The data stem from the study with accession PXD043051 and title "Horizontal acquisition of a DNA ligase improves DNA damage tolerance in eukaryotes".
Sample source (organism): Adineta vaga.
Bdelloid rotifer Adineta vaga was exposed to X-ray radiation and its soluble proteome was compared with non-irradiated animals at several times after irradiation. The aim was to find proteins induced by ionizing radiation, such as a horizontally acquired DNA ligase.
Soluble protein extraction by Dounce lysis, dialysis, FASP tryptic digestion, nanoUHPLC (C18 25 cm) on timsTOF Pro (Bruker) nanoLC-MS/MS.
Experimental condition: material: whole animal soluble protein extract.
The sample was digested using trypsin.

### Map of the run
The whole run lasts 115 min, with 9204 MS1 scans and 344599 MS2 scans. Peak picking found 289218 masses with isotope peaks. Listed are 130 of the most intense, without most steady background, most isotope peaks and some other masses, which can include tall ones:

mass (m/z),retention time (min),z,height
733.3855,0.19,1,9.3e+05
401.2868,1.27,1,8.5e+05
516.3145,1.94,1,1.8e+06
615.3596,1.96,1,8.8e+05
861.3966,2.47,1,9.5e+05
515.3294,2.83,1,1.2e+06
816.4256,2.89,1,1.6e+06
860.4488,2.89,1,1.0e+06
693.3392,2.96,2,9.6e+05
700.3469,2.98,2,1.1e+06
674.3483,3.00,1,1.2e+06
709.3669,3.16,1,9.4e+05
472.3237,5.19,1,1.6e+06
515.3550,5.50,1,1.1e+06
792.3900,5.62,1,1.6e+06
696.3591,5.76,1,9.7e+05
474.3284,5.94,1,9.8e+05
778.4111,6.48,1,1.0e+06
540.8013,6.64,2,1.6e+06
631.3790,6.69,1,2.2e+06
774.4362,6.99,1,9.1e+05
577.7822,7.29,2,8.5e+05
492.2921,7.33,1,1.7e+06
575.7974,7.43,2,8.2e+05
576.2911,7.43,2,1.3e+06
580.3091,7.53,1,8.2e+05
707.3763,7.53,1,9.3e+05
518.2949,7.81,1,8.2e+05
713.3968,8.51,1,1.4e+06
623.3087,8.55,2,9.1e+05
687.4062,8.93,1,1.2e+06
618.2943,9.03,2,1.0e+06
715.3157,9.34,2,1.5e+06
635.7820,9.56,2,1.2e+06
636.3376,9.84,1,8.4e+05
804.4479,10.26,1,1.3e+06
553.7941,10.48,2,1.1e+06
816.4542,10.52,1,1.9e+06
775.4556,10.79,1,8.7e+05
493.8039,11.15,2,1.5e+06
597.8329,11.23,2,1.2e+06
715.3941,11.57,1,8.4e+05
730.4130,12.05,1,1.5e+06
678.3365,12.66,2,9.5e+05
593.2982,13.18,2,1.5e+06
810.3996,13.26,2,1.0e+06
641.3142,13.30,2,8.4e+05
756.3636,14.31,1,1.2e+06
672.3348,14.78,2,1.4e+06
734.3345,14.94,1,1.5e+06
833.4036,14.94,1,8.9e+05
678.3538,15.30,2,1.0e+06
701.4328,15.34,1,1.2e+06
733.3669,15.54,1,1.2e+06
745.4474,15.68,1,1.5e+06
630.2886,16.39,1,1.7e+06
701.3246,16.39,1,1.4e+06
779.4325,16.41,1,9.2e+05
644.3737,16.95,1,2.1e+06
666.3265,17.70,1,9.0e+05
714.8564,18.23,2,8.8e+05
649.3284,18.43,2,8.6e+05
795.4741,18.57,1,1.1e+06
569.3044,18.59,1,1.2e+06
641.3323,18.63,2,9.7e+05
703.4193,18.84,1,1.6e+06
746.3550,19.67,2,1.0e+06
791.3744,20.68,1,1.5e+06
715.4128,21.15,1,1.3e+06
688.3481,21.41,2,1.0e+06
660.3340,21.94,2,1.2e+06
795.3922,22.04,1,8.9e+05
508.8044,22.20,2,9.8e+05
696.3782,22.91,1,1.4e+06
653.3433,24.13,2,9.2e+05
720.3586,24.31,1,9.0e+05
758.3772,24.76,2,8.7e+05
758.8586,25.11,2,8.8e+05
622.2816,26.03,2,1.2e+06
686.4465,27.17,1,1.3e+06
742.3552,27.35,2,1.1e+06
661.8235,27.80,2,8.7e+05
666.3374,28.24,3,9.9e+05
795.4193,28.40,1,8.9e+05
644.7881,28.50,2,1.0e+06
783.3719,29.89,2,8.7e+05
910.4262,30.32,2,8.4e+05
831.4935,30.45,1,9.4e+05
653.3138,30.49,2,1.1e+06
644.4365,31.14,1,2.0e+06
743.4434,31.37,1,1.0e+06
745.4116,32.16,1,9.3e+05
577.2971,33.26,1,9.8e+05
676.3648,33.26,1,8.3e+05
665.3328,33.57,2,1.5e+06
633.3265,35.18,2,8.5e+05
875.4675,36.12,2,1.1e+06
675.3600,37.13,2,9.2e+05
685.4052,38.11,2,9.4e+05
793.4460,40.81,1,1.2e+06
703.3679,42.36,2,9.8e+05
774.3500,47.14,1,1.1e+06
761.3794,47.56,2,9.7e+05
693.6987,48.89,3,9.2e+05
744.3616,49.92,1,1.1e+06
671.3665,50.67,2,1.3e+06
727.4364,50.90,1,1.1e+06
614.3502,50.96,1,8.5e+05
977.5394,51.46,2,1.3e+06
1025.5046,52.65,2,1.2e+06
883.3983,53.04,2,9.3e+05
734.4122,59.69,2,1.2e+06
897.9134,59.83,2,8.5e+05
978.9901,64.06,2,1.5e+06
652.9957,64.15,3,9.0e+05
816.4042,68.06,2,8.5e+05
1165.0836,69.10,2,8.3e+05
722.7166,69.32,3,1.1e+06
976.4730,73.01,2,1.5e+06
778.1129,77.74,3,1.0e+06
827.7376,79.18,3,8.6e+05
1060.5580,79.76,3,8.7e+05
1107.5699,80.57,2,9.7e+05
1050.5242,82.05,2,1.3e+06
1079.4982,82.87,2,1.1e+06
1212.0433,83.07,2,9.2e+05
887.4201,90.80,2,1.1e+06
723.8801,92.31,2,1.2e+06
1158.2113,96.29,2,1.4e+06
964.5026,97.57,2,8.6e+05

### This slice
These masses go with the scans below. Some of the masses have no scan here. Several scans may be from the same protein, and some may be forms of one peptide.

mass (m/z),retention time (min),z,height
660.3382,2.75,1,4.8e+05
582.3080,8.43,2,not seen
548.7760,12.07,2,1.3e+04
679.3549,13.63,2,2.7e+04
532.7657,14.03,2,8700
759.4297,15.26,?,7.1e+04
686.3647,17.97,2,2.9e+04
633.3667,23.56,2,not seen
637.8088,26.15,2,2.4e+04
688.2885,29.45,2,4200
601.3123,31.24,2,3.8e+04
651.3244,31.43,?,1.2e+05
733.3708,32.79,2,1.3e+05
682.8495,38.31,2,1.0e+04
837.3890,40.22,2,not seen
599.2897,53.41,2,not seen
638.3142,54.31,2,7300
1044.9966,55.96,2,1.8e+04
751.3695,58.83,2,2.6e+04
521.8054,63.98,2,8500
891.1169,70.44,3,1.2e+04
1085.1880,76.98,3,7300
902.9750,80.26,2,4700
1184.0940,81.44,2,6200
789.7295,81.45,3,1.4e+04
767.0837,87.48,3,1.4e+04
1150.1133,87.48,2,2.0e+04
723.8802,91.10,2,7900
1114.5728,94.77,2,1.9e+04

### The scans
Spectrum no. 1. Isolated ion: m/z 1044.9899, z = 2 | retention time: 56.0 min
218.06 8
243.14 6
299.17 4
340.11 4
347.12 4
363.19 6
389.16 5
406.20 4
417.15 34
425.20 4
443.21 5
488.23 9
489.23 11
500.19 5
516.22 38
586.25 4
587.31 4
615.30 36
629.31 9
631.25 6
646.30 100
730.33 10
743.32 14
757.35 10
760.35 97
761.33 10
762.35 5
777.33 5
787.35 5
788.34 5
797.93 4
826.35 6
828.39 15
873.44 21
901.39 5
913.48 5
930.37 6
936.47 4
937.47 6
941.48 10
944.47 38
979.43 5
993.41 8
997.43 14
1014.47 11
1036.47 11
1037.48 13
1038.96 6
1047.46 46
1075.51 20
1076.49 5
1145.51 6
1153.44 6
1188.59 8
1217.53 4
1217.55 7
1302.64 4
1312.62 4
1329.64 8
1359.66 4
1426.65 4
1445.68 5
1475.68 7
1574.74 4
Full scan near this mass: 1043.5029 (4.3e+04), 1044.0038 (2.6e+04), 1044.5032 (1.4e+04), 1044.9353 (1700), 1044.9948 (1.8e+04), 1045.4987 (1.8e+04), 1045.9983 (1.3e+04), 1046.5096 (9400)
Likeliest peptide: GC(cam)QAVVDGNIMAINPGEESK
Assignment confidence: 0.99
Protein: Clu domain-containing protein (EDS130_LOCUS26456, A0A814XXE4, Adineta ricciae)
Identified fragments: y6 at 646.30, y7 at 760.35, y9 at 944.47, b5 at 516.22, b6 at 615.30, b4 at 417.15, y8 at 873.44, y10 at 1075.51, y16-NH3^2+ at 828.39, y7-NH3 at 743.32, b10-NH3 at 997.43, parent-NH3^2+ at 1036.47, b10 at 1014.47, b7 at 730.33, a5 at 488.23, y11 at 1188.59, b13 at 1329.64, b2 at 218.06, b11 at 1145.51, y3 at 363.19, b9 at 901.39, b8 at 787.35, a4 at 389.16, y12 at 1302.64, b13-NH3 at 1312.62, b14-NH3 at 1426.65, y18^2+ at 936.47, y13 at 1359.66, QAV internal at 299.17

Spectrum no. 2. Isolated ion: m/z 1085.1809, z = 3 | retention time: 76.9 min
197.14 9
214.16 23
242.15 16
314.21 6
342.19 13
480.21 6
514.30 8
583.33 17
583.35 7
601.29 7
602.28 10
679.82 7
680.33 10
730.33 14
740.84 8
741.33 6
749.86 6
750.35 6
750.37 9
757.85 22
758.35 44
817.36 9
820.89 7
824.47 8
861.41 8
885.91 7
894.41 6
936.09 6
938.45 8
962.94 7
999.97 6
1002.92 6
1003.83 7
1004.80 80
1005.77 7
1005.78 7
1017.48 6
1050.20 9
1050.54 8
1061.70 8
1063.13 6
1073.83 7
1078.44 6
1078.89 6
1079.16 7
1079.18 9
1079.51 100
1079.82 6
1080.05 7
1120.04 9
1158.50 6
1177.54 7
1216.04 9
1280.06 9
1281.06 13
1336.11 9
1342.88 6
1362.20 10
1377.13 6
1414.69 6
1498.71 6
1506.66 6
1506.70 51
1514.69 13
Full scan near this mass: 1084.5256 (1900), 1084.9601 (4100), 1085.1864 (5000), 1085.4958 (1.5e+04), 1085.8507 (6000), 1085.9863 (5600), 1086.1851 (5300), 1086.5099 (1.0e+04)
Likeliest peptide: QIPLMIQDFQDHSSVPVDGESLSEAMHSR
Assignment confidence: 0.90
Protein: Clu domain-containing protein (EDS130_LOCUS26456, A0A814XXE4, Adineta ricciae)
Identified fragments: parent-NH3^3+ at 1079.51, y27^3+ at 1004.80, y27^2+ at 1506.70, a2 at 214.16, y14^2+ at 757.85, b5 at 583.33, b2 at 242.15, y6 at 730.33, y14 at 1514.69, y11^2+ at 602.28, parent-H2O^3+ at 1079.18, y7 at 817.36, y24^2+ at 1336.11, b15-H2O^2+ at 861.41, b7 at 824.47, y5 at 601.29, y18^2+ at 962.94, b14^2+ at 820.89, y17^2+ at 894.41, y9 at 1017.48

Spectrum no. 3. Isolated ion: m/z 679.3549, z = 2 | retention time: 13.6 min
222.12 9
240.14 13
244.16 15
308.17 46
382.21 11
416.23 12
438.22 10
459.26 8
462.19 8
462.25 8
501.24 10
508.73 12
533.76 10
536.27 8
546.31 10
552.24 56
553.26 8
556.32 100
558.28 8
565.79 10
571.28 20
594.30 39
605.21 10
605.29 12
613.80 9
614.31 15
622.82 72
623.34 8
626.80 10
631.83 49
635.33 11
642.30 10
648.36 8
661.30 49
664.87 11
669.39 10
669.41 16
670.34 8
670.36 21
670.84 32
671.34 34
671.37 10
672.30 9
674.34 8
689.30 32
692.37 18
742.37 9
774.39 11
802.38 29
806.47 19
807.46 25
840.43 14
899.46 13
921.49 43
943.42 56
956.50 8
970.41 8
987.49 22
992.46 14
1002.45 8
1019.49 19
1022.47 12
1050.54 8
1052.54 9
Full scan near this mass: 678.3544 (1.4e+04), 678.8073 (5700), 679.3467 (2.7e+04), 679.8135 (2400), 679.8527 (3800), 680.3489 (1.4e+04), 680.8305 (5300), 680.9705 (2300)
Likeliest peptide: LGHEDHIPGQVR
Assignment confidence: 0.99
Protein: Clu domain-containing protein (EDS130_LOCUS26456, A0A814XXE4, Adineta ricciae)
Identified fragments: y5 at 556.32, b5 at 552.24, a6 at 661.30, b3 at 308.17, y8 at 921.49, y10^2+ at 594.30, b6 at 689.30, parent-NH3^2+ at 670.84, b7 at 802.38, parent-H2O^2+ at 670.36, y7 at 806.47, y6 at 669.41, a7 at 774.39, PGQV internal at 382.21, b10-H2O^2+ at 533.76, y4 at 459.26, y9 at 1050.54

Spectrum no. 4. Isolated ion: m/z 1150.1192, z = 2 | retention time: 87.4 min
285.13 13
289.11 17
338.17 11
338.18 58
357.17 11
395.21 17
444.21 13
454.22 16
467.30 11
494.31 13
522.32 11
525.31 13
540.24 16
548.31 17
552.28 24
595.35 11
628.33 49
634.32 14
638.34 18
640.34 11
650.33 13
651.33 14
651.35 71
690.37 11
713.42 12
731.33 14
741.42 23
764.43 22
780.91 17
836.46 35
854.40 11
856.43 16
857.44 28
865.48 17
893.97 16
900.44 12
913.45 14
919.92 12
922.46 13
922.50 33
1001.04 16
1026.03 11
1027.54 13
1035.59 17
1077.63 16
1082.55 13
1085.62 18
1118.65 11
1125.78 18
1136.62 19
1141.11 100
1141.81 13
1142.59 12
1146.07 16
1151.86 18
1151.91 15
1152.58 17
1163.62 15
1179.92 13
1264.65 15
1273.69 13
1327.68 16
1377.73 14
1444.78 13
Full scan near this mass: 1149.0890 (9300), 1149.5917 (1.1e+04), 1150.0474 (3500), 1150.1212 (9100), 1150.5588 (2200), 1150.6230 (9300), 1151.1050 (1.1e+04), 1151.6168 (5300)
Likeliest peptide: AINTLDLDGLHTLGTIVVDYR
Assignment confidence: 0.99
Protein: Clu domain-containing protein (EDS130_LOCUS26456, A0A814XXE4, Adineta ricciae)
Identified fragments: parent-H2O^2+ at 1141.11, y5 at 651.35, y2 at 338.18, b6 at 628.33, y15^2+ at 836.46, y8 at 922.50, y4 at 552.28, b7 at 741.42, y6 at 764.43, y10 at 1136.62, y9 at 1035.59, y7 at 865.48, b8 at 856.43, y16^2+ at 893.97, y18^2+ at 1001.04, b12 at 1264.65, b11 at 1163.62, y5-NH3 at 634.32, b9 at 913.45, b13 at 1377.73, NTLD internal at 444.21, y11 at 1273.69, a7 at 713.42

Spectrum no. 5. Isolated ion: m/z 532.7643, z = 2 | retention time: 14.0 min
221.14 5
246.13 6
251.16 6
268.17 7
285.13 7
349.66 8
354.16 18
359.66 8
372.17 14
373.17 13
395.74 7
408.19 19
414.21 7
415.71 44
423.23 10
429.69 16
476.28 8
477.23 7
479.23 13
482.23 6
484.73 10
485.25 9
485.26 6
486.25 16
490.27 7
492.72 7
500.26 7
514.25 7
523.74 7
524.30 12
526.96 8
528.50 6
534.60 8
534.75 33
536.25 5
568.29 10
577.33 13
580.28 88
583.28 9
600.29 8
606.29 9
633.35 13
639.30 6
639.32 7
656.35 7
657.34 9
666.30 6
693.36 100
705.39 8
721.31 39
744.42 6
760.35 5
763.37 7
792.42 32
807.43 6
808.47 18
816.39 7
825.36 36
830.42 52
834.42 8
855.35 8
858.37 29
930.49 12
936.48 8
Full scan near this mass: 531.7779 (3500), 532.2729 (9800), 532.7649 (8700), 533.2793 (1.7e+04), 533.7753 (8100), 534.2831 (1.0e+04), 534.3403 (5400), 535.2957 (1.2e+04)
Likeliest peptide: SFHITAC(cam)TK
Assignment confidence: 0.99
Protein: Clu domain-containing protein (EDS130_LOCUS26456, A0A814XXE4, Adineta ricciae)
Identified fragments: y6 at 693.36, y5 at 580.28, y7 at 830.42, y7^2+ at 415.71, y3 at 408.19, b3-H2O at 354.16, b3 at 372.17, y4 at 479.23, b5-H2O at 568.29, HITA internal at 423.23, b6 at 657.34, b4 at 485.25, FH internal at 285.13, b6-H2O at 639.32
Probable second peptide in the scan: C(cam)LSQTSTLR/2 at m/z 533.27, with y4 at 476.28, y5 at 577.33, y6 at 705.39, y7 at 792.42

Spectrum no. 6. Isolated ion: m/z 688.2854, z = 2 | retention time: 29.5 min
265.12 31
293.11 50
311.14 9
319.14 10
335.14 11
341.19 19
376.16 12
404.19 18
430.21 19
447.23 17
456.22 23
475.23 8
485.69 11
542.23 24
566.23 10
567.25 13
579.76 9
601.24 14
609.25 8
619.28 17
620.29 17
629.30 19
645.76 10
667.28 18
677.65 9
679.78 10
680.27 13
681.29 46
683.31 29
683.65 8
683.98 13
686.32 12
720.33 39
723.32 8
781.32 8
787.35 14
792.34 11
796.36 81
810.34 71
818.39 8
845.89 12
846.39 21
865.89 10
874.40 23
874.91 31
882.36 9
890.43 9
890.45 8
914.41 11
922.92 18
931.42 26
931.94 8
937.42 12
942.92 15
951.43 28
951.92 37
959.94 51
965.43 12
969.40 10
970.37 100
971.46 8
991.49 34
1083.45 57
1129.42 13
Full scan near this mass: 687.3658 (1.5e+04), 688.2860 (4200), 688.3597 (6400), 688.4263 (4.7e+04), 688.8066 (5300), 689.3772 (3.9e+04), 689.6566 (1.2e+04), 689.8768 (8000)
Likeliest peptide: YELC(cam)ENYNDR
Assignment confidence: 0.99
Protein: ABM domain-containing protein (XAT740_LOCUS47795, A0A816ARR8, Adineta ricciae)
Identified fragments: y7 at 970.37, y6 at 810.34, y8 at 1083.45, b2 at 293.11, y5 at 681.29, a2 at 265.12, y8^2+ at 542.23, y3 at 404.19, y4 at 567.25, y7^2+ at 485.69, y6-H2O at 792.34, parent-NH3^2+ at 679.78, b4 at 566.23

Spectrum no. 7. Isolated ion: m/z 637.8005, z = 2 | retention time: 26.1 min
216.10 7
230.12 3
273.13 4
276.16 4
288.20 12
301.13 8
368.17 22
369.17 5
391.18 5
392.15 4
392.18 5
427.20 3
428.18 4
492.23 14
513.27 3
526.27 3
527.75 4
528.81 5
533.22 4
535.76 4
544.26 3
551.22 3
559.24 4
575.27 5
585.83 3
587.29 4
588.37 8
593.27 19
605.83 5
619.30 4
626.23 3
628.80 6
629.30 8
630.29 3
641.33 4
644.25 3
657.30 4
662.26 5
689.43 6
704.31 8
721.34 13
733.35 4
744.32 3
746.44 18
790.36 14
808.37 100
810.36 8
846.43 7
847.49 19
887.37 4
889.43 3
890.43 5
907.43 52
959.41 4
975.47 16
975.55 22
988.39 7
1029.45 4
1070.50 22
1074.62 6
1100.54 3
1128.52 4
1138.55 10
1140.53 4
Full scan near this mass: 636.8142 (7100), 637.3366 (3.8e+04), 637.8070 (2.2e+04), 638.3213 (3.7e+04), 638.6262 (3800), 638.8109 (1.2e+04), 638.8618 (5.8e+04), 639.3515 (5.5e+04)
Likeliest peptide: GFYVSQTTDEK
Assignment confidence: 0.99
Protein: Clu domain-containing protein (EDS130_LOCUS26456, A0A814XXE4, Adineta ricciae)
Identified fragments: y7 at 808.37, y8 at 907.43, y9 at 1070.50, b3 at 368.17, y5 at 593.27, y4 at 492.23, y7-H2O at 790.36, y6 at 721.34, parent-NH3^2+ at 629.30, y6-NH3 at 704.31, parent-H2O^2+ at 628.80, y3 at 391.18, y5-H2O at 575.27, y8-NH3 at 890.43, y9^2+ at 535.76, y2 at 276.16, y8-H2O at 889.43

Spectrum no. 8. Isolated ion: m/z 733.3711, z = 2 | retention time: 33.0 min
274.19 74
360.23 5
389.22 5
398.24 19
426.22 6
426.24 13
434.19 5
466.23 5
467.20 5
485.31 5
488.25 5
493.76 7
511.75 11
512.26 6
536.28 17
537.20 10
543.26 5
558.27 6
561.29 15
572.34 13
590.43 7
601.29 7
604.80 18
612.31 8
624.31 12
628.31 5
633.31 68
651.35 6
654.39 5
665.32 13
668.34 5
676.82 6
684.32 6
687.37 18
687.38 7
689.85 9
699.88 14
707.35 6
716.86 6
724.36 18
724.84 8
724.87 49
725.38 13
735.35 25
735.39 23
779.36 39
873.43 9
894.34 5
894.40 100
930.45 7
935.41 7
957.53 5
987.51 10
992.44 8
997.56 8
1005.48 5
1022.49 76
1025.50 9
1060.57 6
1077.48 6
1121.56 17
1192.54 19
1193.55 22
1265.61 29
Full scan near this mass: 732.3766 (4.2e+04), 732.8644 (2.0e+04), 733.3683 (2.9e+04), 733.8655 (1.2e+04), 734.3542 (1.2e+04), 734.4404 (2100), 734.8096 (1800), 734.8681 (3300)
Likeliest peptide: SIGSVKDNEFDVR
Assignment confidence: 0.99
Protein: Clu domain-containing protein (EDS130_LOCUS26456, A0A814XXE4, Adineta ricciae)
Identified fragments: y7 at 894.40, y8 at 1022.49, y2 at 274.19, y11^2+ at 633.31, parent-NH3^2+ at 724.87, y6 at 779.36, y11 at 1265.61, b11 M+1 at 1193.55, b11 at 1192.54, b7 at 687.37, y10^2+ at 604.80, parent-H2O^2+ at 724.36, y9 at 1121.56, y4 at 536.28, y9^2+ at 561.29, b6 at 572.34, y5 at 665.32, b5-H2O at 426.24, y11-H2O^2+ at 624.31, y8^2+ at 511.75, y12^2+ at 689.85, b9 at 930.45, y8-NH3 at 1005.48, y3 at 389.22

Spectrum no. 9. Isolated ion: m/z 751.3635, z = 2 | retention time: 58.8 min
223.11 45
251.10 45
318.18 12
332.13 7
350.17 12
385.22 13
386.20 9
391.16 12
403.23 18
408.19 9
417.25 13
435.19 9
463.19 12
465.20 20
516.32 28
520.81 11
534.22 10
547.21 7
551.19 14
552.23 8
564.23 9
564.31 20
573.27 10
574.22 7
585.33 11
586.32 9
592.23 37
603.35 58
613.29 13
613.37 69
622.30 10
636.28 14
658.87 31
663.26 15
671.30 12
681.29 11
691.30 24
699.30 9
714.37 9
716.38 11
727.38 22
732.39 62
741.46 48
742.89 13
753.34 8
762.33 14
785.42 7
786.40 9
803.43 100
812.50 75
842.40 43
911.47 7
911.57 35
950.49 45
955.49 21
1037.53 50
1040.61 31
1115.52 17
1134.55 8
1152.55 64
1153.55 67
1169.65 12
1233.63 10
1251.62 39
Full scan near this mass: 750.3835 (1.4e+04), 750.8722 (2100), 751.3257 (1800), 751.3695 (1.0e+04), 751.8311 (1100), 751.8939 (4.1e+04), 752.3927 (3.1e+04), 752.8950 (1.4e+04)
Likeliest peptide: SYVDSFAESLQQK
Assignment confidence: 0.99
Protein: GSKIP domain-containing protein (EDS130_LOCUS26341, A0A815B439, Adineta ricciae)
Identified fragments: y7 at 803.43, y10 M+1 at 1153.55, y10 at 1152.55, y6 at 732.39, y5 at 603.35, y9 at 1037.53, a2 at 223.11, b2 at 251.10, y8 at 950.49, y11 at 1251.62, y4 at 516.32, b4 at 465.20, y3 at 403.23, y3-H2O at 385.22, b3 at 350.17, b6-H2O at 681.29, y5-H2O at 585.33, b5-H2O at 534.22, y11-H2O at 1233.63, y3-NH3 at 386.20, SFAE internal at 435.19, y7-NH3 at 786.40, b6 at 699.30, y5-NH3 at 586.32, y6-H2O at 714.37, b5 at 552.23, y10-H2O at 1134.55, y7-H2O at 785.42
Probable second peptide in the scan: ADFEEVAKPLLDR/2 at m/z 751.90, with b4 at 463.19, b5 at 592.23, y5 at 613.37, b6 at 691.30, y6 at 741.46, b7 at 762.33, y7 at 812.50, y8 at 911.57, y9 at 1040.61, y10 at 1169.65

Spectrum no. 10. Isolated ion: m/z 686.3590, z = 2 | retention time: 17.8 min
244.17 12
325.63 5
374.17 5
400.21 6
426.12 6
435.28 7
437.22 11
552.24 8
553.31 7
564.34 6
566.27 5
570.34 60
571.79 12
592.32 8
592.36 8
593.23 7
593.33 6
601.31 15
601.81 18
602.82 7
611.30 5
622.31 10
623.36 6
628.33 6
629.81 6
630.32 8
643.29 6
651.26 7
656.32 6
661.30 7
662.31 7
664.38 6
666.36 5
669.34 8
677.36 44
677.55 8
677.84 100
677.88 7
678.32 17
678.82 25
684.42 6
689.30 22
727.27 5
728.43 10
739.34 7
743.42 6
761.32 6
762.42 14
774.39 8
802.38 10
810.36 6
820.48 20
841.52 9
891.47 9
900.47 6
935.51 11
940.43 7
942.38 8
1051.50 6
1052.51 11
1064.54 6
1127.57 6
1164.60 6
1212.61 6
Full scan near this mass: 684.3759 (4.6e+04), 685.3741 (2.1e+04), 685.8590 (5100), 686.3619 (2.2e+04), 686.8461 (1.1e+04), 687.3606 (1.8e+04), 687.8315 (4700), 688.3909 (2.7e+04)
Relative to scan 3, this peptide measures about 14.01 Da heavier. Shared peaks include scan 3's b5, b6 and b7. Moved by the same mass, divided by the ion's charge: that scan's y5 to 570.34, y7 to 820.48, y8 to 935.51, y9 to 1064.54, y10^2+ to 601.31.
Likeliest peptide: LGHEDHIPGQVR(me)
Assignment confidence: 0.85
Alternatives: something unlisted, 0.15
Protein: Clu domain-containing protein (EDS130_LOCUS26456, A0A814XXE4, Adineta ricciae)
Identified fragments: parent-NH3^2+ at 677.84, y5 at 570.34, parent-H2O^2+ at 677.36, b6 at 689.30, y7 at 820.48, y10^2+ M+1 at 601.81, y10^2+ at 601.31, b4 at 437.22, y8 at 935.51, b7 at 802.38, b5 at 552.24, a7 at 774.39, y5-NH3 at 553.31, a6 at 661.30, y9 at 1064.54, y11^2+ at 629.81

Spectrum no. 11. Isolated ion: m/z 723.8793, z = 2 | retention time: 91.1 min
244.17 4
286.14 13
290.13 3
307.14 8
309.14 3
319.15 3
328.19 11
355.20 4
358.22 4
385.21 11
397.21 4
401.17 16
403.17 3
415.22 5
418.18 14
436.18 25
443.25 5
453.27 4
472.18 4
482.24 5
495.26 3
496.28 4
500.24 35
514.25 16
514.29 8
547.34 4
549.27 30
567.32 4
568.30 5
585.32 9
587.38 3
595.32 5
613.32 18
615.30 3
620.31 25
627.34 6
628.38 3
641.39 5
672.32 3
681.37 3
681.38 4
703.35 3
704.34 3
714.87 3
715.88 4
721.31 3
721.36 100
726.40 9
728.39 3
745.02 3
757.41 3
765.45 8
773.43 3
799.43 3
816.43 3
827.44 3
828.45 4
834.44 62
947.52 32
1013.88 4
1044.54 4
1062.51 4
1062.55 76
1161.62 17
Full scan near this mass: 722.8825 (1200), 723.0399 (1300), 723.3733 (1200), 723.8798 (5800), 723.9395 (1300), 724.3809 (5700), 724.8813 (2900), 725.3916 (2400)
Likeliest peptide: GDVVELLTAIEC(cam)K
Assignment confidence: 0.95
Protein: a variant or close relative of Clu domain-containing protein (EDS130_LOCUS26456, A0A814XXE4, Adineta ricciae)
Identified fragments: y6 at 721.36, y7 at 834.44, b5 at 500.24, y8 at 947.52, y4 at 549.27, y3 at 436.18, y5 at 620.31, b6 at 613.32, y3-H2O at 418.18, VVE internal at 328.19, a6 at 585.32, b7 at 726.40, y2 at 307.14, TAIE internal at 415.22, b6-H2O at 595.32, y7-H2O at 816.43, parent-H2O^2+ at 714.87, y6-NH3 at 704.34, b8 at 827.44, y6-H2O at 703.35

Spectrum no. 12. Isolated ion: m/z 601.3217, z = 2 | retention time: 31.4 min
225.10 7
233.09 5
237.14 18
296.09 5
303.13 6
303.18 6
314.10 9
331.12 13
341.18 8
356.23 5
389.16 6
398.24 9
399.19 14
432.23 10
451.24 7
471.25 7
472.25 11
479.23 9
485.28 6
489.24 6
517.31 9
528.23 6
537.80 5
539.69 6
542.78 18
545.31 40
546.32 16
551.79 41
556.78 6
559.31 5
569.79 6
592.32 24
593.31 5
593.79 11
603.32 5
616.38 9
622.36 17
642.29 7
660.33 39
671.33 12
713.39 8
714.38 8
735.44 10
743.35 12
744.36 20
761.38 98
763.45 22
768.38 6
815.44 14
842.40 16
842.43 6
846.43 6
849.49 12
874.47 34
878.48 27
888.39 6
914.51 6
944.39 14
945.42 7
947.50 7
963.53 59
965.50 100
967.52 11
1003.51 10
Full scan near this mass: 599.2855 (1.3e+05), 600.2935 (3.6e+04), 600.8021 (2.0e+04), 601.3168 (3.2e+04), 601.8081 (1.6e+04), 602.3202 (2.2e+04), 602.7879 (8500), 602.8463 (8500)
Likeliest peptide: VHSDFVSAAIR
Assignment confidence: 0.98
Protein: Clu domain-containing protein (EDS130_LOCUS26456, A0A814XXE4, Adineta ricciae)
Identified fragments: y9 at 965.50, y10^2+ at 551.79, y8 at 878.48, parent-H2O^2+ at 592.32, y7 at 763.45, b2 at 237.14, y10-H2O^2+ at 542.78, y5 at 517.31, y6 at 616.38, y9-H2O at 947.50

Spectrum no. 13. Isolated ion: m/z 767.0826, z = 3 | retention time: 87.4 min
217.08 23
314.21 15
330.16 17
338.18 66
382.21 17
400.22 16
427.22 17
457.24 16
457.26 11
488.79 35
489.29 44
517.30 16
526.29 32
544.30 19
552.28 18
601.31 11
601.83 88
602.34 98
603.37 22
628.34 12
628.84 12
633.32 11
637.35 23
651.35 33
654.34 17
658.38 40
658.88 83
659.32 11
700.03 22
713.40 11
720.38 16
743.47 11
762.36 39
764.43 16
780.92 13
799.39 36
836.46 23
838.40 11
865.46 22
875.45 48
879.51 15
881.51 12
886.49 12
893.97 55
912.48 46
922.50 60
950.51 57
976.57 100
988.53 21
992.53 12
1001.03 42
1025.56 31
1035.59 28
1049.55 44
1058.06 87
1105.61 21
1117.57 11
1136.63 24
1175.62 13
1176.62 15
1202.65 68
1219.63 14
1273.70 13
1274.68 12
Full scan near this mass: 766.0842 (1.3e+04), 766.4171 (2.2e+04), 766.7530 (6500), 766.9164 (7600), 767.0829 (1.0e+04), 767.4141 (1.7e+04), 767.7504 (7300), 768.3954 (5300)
Same neutral mass as scan 4, in a different charge state and at about the same time. The peaks in common include that scan's y7, y8, y9, y10, y11, y15^2+, y16^2+ and y18^2+.
Likeliest peptide: AINTLDLDGLHTLGTIVVDYR
Assignment confidence: 0.99
Protein: Clu domain-containing protein (EDS130_LOCUS26456, A0A814XXE4, Adineta ricciae)
Identified fragments: y19^2+ at 1058.06, y2 at 338.18, y8 at 922.50, y17^2+ at 950.51, y16^2+ at 893.97, y19-NH3^2+ at 1049.55, y18^2+ at 1001.03, y5 at 651.35, y9 at 1035.59, y10 at 1136.63, y15^2+ at 836.46, y11^2+ at 637.35, y7 at 865.46, y20-H2O^2+ at 1105.61, y4 at 552.28, b4-H2O at 382.21, y6 at 764.43, b4 at 400.22, TIV internal at 314.21, y11 at 1273.70, y11-NH3^2+ at 628.84, b6 at 628.34, y18-NH3^2+ at 992.53, y13-H2O^2+ at 713.40

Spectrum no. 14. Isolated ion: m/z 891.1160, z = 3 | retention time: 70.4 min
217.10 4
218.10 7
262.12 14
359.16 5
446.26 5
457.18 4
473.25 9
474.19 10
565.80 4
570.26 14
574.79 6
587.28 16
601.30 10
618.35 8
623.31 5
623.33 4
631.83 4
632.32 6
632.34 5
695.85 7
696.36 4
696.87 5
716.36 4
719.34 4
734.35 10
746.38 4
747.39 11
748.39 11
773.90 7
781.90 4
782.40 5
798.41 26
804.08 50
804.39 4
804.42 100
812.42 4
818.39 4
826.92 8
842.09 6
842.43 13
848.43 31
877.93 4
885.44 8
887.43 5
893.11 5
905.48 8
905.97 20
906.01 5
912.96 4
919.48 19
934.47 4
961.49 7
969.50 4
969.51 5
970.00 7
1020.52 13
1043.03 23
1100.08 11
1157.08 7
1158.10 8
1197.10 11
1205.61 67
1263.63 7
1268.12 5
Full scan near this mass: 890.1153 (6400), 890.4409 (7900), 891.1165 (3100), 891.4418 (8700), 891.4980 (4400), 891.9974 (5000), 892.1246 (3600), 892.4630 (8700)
Likeliest peptide: FNPDLFQPHVTLNQTAIETAADTK
Assignment confidence: 0.90
Protein: a variant or close relative of Clu domain-containing protein (EDS130_LOCUS26456, A0A814XXE4, Adineta ricciae)
Identified fragments: y22^3+ M+1 at 804.42, y22^2+ at 1205.61, y22^3+ at 804.08, y8 at 848.43, y19^2+ at 1043.03, y9 at 919.48, b5 at 587.28, b5-NH3 at 570.26, b2 at 262.12, y10 at 1020.52, y23^3+ M+1 at 842.43, y22-NH3^2+ at 1197.10, b4 at 474.19, PDLFQ internal at 601.30, b6 at 734.35, parent-NH3^3+ at 885.44, y17^2+ at 905.48, y18^2+ M+1 at 970.00, y21^2+ at 1157.08, y23^3+ at 842.09, y11^2+ at 574.79, TAAD internal at 359.16, b12-H2O^2+ M+1 at 696.87, y12-NH3^2+ at 623.31, y18^2+ at 969.50, b4-NH3 at 457.18, b12-H2O^2+ at 696.36

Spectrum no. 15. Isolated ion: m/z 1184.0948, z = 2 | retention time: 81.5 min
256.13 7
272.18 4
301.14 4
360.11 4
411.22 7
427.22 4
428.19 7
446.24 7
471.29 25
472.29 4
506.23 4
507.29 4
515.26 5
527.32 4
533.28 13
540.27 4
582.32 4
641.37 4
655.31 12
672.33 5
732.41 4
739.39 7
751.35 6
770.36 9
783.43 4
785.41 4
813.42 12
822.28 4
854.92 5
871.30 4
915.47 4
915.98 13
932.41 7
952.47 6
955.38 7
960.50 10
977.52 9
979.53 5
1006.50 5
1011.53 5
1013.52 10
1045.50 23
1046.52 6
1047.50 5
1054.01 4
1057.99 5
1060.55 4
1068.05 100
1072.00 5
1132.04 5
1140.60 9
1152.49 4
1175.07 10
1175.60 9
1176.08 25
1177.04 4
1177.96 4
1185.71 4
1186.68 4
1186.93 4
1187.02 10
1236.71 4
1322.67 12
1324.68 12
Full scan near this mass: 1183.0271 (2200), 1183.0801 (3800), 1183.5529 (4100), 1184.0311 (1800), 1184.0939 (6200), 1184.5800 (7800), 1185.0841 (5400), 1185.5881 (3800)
Likeliest peptide: MTPPDLNYLPVDVEHLSPAMK
Assignment confidence: 0.90
Protein: a variant or close relative of Clu domain-containing protein (EDS130_LOCUS26456, A0A814XXE4, Adineta ricciae)
Identified fragments: y19^2+ at 1068.05, b9 at 1045.50, y5 at 533.28, b6 at 655.31, y12 at 1322.67, parent-H2O^2+ at 1175.07, parent-NH3^2+ at 1175.60, b8 at 932.41, SPA internal at 256.13, PVDV internal at 411.22, y4 at 446.24, b7-H2O at 751.35, b17-H2O^2+ at 952.47, y9 at 1011.53, y5-H2O at 515.26, y7 at 783.43

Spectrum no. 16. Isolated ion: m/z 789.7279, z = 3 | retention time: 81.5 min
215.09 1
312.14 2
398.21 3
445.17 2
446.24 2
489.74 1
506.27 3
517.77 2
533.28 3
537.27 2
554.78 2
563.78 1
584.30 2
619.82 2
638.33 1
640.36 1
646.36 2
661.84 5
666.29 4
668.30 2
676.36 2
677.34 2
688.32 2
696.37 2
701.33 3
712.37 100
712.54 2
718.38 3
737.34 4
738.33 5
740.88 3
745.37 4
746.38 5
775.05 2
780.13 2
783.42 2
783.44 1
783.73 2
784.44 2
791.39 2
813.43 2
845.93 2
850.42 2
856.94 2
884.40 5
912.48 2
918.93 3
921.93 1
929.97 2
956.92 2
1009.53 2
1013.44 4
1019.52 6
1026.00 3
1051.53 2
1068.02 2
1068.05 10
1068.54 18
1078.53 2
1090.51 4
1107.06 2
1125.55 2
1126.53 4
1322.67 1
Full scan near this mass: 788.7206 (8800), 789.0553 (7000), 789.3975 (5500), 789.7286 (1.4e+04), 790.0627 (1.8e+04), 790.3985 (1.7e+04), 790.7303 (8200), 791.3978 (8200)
The same neutral mass as scan 15, in a different charge state and at about the same time. Recurring here: scan 15's y4, y5, y7, y12 and y19^2+.
Likeliest peptide: MTPPDLNYLPVDVEHLSPAMK
Assignment confidence: 0.99
Protein: a variant or close relative of Clu domain-containing protein (EDS130_LOCUS26456, A0A814XXE4, Adineta ricciae)
Identified fragments: y19^3+ at 712.37, y19^2+ M+1 at 1068.54, y19^2+ at 1068.05, y18^2+ at 1019.52, y12^2+ at 661.84, y5 at 533.28, y9^2+ at 506.27, y13^2+ at 718.38, y4 at 446.24, y6 at 646.36, y7 at 783.42, parent-H2O^3+ at 783.73, y15^2+ at 856.94, b3-H2O at 312.14, y10-H2O^2+ at 554.78, y12 at 1322.67, y10^2+ at 563.78

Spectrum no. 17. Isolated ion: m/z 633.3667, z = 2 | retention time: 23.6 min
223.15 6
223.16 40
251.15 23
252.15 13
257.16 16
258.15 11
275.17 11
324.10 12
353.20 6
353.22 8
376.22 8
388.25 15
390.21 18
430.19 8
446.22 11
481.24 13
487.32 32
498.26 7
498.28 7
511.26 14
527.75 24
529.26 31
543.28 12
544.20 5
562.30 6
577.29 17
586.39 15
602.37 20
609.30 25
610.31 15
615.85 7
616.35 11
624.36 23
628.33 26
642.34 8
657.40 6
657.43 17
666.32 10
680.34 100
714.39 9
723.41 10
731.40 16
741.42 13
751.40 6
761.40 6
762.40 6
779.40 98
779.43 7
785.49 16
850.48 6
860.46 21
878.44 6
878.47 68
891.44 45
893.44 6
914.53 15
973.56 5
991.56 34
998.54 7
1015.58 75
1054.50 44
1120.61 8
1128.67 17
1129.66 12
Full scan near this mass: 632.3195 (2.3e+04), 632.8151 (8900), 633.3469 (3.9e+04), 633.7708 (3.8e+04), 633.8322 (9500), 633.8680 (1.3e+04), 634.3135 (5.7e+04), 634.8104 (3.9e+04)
Likeliest peptide: HLTEQAVVLQK
Assignment confidence: 0.99
Protein: Clu domain-containing protein (EDS130_LOCUS26456, A0A814XXE4, Adineta ricciae)
Identified fragments: b6 at 680.34, b7 at 779.40, y9 at 1015.58, b8 at 878.47, a2 at 223.16, b9 at 991.56, y4 at 487.32, b5 at 609.30, parent-H2O^2+ at 624.36, b2 at 251.15, b8-H2O at 860.46, b7^2+ at 390.21, y10 at 1128.67, y6 at 657.43, y2-H2O at 257.16, y7 at 785.49, y8 at 914.53, y3 at 388.25, y5 at 586.39, b4 at 481.24, y2 at 275.17, y2-NH3 at 258.15, TEQA internal at 430.19, y9-NH3 at 998.54, b7-H2O at 761.40, a8 at 850.48, b9-H2O at 973.56
Probable second peptide in the scan: LVYC(cam)EGELKR/2 at m/z 633.83, with b3 at 376.22, y5 at 602.37, y6 at 731.40, y7 at 891.44, y8 at 1054.50

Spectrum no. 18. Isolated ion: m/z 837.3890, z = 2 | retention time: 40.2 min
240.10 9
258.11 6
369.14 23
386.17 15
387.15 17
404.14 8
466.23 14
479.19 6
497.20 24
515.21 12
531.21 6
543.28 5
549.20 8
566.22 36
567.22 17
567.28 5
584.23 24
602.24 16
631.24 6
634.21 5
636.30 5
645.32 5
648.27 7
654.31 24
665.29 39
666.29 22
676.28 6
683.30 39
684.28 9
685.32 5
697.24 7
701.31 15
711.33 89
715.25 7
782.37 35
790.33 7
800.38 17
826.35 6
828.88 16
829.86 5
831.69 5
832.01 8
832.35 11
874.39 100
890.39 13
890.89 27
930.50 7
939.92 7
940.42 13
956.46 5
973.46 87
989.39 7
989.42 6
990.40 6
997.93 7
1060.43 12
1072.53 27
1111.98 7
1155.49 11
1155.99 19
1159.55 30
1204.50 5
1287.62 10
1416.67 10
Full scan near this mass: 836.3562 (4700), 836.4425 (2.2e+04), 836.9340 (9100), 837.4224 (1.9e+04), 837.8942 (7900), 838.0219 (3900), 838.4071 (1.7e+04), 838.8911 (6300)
Likeliest peptide: EQEQSVVYGSTDFGK
Assignment confidence: 0.99
Protein: Clu domain-containing protein (EDS130_LOCUS26456, A0A814XXE4, Adineta ricciae)
Identified fragments: y8 at 874.39, y7 at 711.33, y9 at 973.46, b6-H2O at 683.30, b7-H2O at 782.37, y11 at 1159.55, y10 at 1072.53, y6 at 654.31, b5-H2O at 584.23, b4-H2O at 497.20, b3-H2O at 369.14, b3 at 387.15, b7 at 800.38, b5 at 602.24, QEQ internal at 386.17, b6 at 701.31, y4 at 466.23, b4 at 515.21, y12 at 1287.62, y13 at 1416.67, b2-H2O at 240.10, b6-NH3 at 684.28, b2 at 258.11, y6-H2O at 636.30, y5 at 567.28

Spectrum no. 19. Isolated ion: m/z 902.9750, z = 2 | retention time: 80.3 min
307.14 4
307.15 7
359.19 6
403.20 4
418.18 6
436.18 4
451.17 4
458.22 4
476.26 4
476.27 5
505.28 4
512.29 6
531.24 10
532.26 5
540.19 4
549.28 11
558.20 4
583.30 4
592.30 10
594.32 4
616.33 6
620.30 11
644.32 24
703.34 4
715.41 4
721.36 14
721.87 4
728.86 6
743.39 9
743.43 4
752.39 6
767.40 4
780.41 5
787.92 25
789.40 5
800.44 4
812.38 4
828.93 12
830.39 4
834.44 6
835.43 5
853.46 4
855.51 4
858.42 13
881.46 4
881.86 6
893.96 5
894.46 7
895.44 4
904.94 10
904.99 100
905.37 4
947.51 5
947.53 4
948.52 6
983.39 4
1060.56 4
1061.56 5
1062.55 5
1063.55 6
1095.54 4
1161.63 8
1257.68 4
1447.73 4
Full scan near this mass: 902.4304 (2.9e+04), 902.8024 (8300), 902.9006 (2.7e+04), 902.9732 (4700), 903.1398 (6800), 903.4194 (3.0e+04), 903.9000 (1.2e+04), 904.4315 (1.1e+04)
Against scan 11, the neutral mass is about 358.19 Da heavier. The peaks in common include scan 11's y2, y3, y4, y5, y6, y7 and y8. Moved by the same mass: scan 11's b5 to 858.42 (b8 here).
Likeliest peptide: TEKGDVVELLTAIEC(cam)K
Assignment confidence: 0.99
Protein: a variant or close relative of Clu domain-containing protein (EDS130_LOCUS26456, A0A814XXE4, Adineta ricciae)
Identified fragments: y14^2+ at 787.92, y6 at 721.36, b8 at 858.42, y5 at 620.30, y4 at 549.28, b5 at 531.24, parent-NH3^2+ at 894.46, y2 at 307.15, b3 at 359.19, y3-H2O at 418.18, y7 at 834.44, parent-H2O^2+ at 893.96, y11-NH3 at 1257.68, y6-H2O at 703.34, y8 at 947.53, y3 at 436.18

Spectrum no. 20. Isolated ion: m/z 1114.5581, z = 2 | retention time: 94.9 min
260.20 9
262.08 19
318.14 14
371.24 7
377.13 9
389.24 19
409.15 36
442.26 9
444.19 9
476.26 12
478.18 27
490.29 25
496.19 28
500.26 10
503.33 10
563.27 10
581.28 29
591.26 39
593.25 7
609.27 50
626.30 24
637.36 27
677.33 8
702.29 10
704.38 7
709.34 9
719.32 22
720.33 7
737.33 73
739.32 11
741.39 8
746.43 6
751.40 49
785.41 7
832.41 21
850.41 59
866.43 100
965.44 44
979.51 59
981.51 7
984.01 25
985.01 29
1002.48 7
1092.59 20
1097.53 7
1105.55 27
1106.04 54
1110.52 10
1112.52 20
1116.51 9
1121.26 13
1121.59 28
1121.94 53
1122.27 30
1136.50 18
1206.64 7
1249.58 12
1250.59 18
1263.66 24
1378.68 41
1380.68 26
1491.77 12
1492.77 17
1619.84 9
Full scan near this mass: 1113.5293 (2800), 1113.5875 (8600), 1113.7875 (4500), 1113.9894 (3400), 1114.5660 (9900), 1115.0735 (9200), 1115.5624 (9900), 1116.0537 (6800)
Likeliest peptide: TC(cam)FSLQLDGNILDNFTELK
Assignment confidence: 0.99
Protein: a variant or close relative of Clu domain-containing protein (EDS130_LOCUS26456, A0A814XXE4, Adineta ricciae)
Identified fragments: y7 at 866.43, b6 at 737.33, b7 at 850.41, y8 at 979.51, parent-NH3^2+ at 1106.04, b5 at 609.27, y6 at 751.40, b8 at 965.44, y12 at 1378.68, b5-H2O at 591.26, b3 at 409.15, a5 at 581.28, b4 at 496.19, parent-H2O^2+ at 1105.55, y5 at 637.36, b4-H2O at 478.18, y17^2+ at 984.01, y4 at 490.29, y11 at 1263.66, b6-H2O at 719.32, b7-H2O at 832.41, y9 at 1092.59, b2 at 262.08, y3 at 389.24, b11 M+1 at 1250.59, b10 at 1136.50, y13 M+1 at 1492.77, y13 at 1491.77, b11 at 1249.58, y2 at 260.20, a6 at 709.34, y14 at 1619.84, SLQL internal at 442.26, y10 at 1206.64

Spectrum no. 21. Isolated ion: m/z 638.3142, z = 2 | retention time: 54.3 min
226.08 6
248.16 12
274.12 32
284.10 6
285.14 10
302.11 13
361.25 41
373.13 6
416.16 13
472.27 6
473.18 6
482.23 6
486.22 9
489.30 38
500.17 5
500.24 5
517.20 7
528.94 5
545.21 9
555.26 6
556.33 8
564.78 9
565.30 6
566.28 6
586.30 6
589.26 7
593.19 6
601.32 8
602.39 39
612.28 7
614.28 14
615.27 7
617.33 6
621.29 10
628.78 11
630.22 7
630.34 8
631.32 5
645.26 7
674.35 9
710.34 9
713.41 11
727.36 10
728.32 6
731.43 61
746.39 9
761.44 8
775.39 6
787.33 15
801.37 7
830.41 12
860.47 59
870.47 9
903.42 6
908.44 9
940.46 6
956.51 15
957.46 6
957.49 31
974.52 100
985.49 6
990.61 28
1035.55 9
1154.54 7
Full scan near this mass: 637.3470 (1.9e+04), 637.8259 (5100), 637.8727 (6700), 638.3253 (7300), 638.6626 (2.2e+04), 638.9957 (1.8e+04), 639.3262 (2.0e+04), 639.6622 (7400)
Likeliest peptide: DWNEELQITK
Assignment confidence: 0.99
Protein: Clu domain-containing protein (EDS130_LOCUS26456, A0A814XXE4, Adineta ricciae)
Identified fragments: y8 at 974.52, y6 at 731.43, y7 at 860.47, y3 at 361.25, y5 at 602.39, y4 at 489.30, a2 at 274.12, y8-NH3 at 957.49, b6 at 787.33, y8-H2O at 956.51, b2 at 302.11, b3 at 416.16, y2 at 248.16, NEEL internal at 486.22, b4 at 545.21, b2-H2O at 284.10, y4-NH3 at 472.27

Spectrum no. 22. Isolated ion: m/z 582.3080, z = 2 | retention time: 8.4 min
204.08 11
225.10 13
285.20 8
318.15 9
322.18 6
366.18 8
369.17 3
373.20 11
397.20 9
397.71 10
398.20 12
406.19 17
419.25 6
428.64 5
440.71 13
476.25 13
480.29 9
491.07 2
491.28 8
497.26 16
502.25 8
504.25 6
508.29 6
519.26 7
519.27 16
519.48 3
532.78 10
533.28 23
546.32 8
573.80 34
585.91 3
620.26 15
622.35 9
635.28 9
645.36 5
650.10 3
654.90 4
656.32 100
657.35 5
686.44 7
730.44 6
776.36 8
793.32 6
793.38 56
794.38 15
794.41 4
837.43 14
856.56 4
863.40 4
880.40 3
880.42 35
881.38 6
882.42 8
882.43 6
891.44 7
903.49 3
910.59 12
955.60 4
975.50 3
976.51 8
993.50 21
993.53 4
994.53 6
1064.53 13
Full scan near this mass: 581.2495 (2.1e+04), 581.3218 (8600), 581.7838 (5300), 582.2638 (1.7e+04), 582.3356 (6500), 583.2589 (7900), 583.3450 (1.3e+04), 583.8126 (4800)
Likeliest peptide: VALSHHLC(cam)AR
Assignment confidence: 0.99
Protein: Clu domain-containing protein (EDS130_LOCUS26456, A0A814XXE4, Adineta ricciae)
Identified fragments: y5 at 656.32, y6 at 793.38, y7 at 880.42, parent-NH3^2+ at 573.80, y8 at 993.50, y3 at 406.19, y4 at 519.27, y8^2+ at 497.26, y7^2+ at 440.71, y9 at 1064.53, y9^2+ at 532.78, y6^2+ at 397.20, y6-NH3 at 776.36, y4-NH3 at 502.25, b5 at 508.29, b6 at 645.36, y7-NH3 at 863.40, y8-H2O at 975.50

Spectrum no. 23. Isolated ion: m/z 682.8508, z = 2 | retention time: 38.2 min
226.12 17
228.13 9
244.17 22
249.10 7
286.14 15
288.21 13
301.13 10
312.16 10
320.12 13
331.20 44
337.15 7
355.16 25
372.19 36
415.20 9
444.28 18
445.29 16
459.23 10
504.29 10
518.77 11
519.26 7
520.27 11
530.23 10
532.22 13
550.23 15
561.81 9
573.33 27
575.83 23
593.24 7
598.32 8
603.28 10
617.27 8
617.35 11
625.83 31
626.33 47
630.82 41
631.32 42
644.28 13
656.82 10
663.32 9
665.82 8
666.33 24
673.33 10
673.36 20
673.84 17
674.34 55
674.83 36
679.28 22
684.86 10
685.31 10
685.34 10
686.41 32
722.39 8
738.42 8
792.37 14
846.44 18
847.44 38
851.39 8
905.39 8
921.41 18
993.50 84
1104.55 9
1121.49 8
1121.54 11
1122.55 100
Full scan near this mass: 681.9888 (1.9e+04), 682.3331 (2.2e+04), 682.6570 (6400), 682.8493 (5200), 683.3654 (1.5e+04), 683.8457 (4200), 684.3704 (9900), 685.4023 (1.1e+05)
Likeliest peptide: NKEFC(cam)IELSPK
Assignment confidence: 0.99
Protein: GSKIP domain-containing protein (EDS130_LOCUS26341, A0A815B439, Adineta ricciae)
Identified fragments: y9 at 1122.55, y8 at 993.50, parent-NH3^2+ at 674.34, y10^2+ M+1 at 626.33, y3 at 331.20, b3 at 372.19, y6 at 686.41, y10^2+ at 625.83, y5 at 573.33, b3-NH3 at 355.16, b5 at 679.28, y2 at 244.17, b7 at 921.41, y4 at 444.28, y7 at 846.44, parent-H2O^2+ at 673.84, b2-NH3 at 226.12, EFC(cam)I internal at 550.23, b6 at 792.37, b9 at 1121.54, y9-H2O at 1104.55, b4 at 519.26

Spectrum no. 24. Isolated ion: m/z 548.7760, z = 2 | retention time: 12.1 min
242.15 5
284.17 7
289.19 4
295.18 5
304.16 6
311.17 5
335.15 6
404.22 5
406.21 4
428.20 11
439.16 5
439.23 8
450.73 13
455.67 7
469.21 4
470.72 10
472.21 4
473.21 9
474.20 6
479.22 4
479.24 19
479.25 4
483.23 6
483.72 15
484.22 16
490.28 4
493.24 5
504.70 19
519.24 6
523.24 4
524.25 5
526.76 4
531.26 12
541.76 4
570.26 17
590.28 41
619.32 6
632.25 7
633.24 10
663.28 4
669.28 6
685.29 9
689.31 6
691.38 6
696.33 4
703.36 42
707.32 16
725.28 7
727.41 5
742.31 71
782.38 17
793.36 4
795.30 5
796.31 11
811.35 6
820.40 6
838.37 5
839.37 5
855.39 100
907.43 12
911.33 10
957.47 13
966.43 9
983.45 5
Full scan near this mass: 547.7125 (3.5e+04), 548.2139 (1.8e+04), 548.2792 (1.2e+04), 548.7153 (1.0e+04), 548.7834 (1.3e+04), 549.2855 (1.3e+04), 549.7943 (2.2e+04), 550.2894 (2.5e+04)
Likeliest peptide: LQLGDEHER
Assignment confidence: 0.99
Protein: Clu domain-containing protein (EDS130_LOCUS26456, A0A814XXE4, Adineta ricciae)
Identified fragments: y7 at 855.39, y6 at 742.31, y4 at 570.26, y8-NH3^2+ M+1 at 484.22, y8-NH3^2+ at 483.72, y7^2+ at 428.20, y5 at 685.29, y8-NH3 at 966.43, y6-NH3 at 725.28, y2 at 304.16, y8-H2O^2+ at 483.23, b2 at 242.15, y7-NH3 M+1 at 839.37, y7-NH3 at 838.37, GDEH internal at 439.16, y8 at 983.45

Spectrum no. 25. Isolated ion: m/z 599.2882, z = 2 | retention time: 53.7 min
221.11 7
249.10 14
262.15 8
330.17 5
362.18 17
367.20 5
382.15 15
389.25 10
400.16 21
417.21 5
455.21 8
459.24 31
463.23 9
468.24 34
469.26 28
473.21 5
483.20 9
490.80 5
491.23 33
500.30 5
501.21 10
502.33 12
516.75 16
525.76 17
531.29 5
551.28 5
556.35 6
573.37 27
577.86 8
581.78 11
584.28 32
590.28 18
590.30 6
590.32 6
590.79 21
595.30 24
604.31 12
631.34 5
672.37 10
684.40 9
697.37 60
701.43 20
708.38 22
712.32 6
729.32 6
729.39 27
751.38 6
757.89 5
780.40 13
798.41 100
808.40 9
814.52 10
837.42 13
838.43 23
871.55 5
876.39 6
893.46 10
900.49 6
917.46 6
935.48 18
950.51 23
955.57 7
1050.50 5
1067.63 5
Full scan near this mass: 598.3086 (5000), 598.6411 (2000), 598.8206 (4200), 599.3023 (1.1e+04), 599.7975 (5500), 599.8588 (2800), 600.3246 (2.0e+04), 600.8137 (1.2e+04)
Likeliest peptide: FEHSIDFFR
Assignment confidence: 0.98
Protein: a variant or close relative of Clu domain-containing protein (EDS130_LOCUS26456, A0A814XXE4, Adineta ricciae)
Identified fragments: y5 at 697.37, y4 at 584.28, y3 at 469.26, parent-H2O^2+ M+1 at 590.79, parent-H2O^2+ at 590.28, y8^2+ at 525.76, y8-H2O^2+ at 516.75, b4 at 501.21, b4-H2O at 483.20, b6 at 729.32, b7 at 876.39, y8 at 1050.50, a4 at 473.21

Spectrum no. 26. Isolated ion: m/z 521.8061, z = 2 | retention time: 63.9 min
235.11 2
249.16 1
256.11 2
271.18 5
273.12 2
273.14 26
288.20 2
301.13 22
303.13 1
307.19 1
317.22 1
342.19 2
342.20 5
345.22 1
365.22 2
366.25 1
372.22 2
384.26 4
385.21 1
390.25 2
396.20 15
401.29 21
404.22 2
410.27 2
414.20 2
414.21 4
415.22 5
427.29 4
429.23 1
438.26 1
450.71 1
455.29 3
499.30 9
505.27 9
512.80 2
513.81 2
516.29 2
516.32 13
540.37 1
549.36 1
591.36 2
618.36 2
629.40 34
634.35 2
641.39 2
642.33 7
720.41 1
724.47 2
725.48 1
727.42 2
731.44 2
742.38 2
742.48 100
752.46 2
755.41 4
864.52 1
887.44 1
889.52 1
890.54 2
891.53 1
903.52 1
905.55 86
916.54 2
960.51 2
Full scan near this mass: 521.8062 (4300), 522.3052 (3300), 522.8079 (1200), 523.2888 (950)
Likeliest peptide: HYLLDLLR
Assignment confidence: 0.99
Protein: Clu domain-containing protein (EDS130_LOCUS26456, A0A814XXE4, Adineta ricciae)
Identified fragments: y6 at 742.48, y7 at 905.55, y5 at 629.40, a2 at 273.14, b2 at 301.13, y3 at 401.29, b3-H2O at 396.20, y4 at 516.32, YLLD internal at 505.27, b5 at 642.33, LLD internal at 342.20, y2-NH3 at 271.18, y3-NH3 at 384.26, b6 at 755.41, b3 at 414.21, LLDL internal at 455.29, y2 at 288.20, y6-H2O at 724.47, parent-H2O^2+ at 512.80, a6 at 727.42

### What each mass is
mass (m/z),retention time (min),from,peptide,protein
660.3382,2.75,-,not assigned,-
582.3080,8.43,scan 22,VALSHHLC(cam)AR,Clu domain-containing protein (A0A814XXE4)
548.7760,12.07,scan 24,LQLGDEHER,Clu domain-containing protein (A0A814XXE4)
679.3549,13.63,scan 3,LGHEDHIPGQVR,Clu domain-containing protein (A0A814XXE4)
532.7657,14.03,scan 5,SFHITAC(cam)TK,Clu domain-containing protein (A0A814XXE4)
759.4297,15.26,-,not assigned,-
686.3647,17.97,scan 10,LGHEDHIPGQVR(me),Clu domain-containing protein (A0A814XXE4)
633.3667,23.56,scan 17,HLTEQAVVLQK,Clu domain-containing protein (A0A814XXE4)
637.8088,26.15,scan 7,GFYVSQTTDEK,Clu domain-containing protein (A0A814XXE4)
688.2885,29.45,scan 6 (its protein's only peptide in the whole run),YELC(cam)ENYNDR,ABM domain-containing protein (A0A816ARR8) (rests on one peptide)
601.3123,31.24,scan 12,VHSDFVSAAIR,Clu domain-containing protein (A0A814XXE4)
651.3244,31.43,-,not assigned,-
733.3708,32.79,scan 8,SIGSVKDNEFDVR,Clu domain-containing protein (A0A814XXE4)
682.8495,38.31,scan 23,NKEFC(cam)IELSPK,GSKIP domain-containing protein (A0A815B439)
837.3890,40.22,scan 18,EQEQSVVYGSTDFGK,Clu domain-containing protein (A0A814XXE4)
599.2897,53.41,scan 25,FEHSIDFFR,a variant or close relative of Clu domain-containing protein (A0A814XXE4)
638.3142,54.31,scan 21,DWNEELQITK,Clu domain-containing protein (A0A814XXE4)
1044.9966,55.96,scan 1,GC(cam)QAVVDGNIMAINPGEESK,Clu domain-containing protein (A0A814XXE4)
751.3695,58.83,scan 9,SYVDSFAESLQQK,GSKIP domain-containing protein (A0A815B439)
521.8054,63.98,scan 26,HYLLDLLR,Clu domain-containing protein (A0A814XXE4)
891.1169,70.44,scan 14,FNPDLFQPHVTLNQTAIETAADTK,a variant or close relative of Clu domain-containing protein (A0A814XXE4)
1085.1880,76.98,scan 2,QIPLMIQDFQDHSSVPVDGESLSEAMHSR,Clu domain-containing protein (A0A814XXE4)
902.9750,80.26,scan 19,TEKGDVVELLTAIEC(cam)K,a variant or close relative of Clu domain-containing protein (A0A814XXE4)
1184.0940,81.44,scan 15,MTPPDLNYLPVDVEHLSPAMK,a variant or close relative of Clu domain-containing protein (A0A814XXE4)
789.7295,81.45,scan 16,MTPPDLNYLPVDVEHLSPAMK,a variant or close relative of Clu domain-containing protein (A0A814XXE4)
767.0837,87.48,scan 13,AINTLDLDGLHTLGTIVVDYR,Clu domain-containing protein (A0A814XXE4)
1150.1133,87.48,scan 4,AINTLDLDGLHTLGTIVVDYR,Clu domain-containing protein (A0A814XXE4)
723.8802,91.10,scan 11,GDVVELLTAIEC(cam)K,a variant or close relative of Clu domain-containing protein (A0A814XXE4)
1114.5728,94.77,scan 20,TC(cam)FSLQLDGNILDNFTELK,a variant or close relative of Clu domain-containing protein (A0A814XXE4)

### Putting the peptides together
- Scans 1, 2, 3, 4, 5, 7, 8, 10, 11, 12, 13, 14, 15, 16, 17, 18, 19, 20, 21, 22, 24, 25 and 26: 20 peptides of Clu domain-containing protein (EDS130_LOCUS26456, A0A814XXE4, Adineta ricciae) or of its close relatives.
- Scans 9 and 23: 2 peptides of GSKIP domain-containing protein (EDS130_LOCUS26341, A0A815B439, Adineta ricciae). These scans cover residues 55-65 and 98-110 of its 136 residues.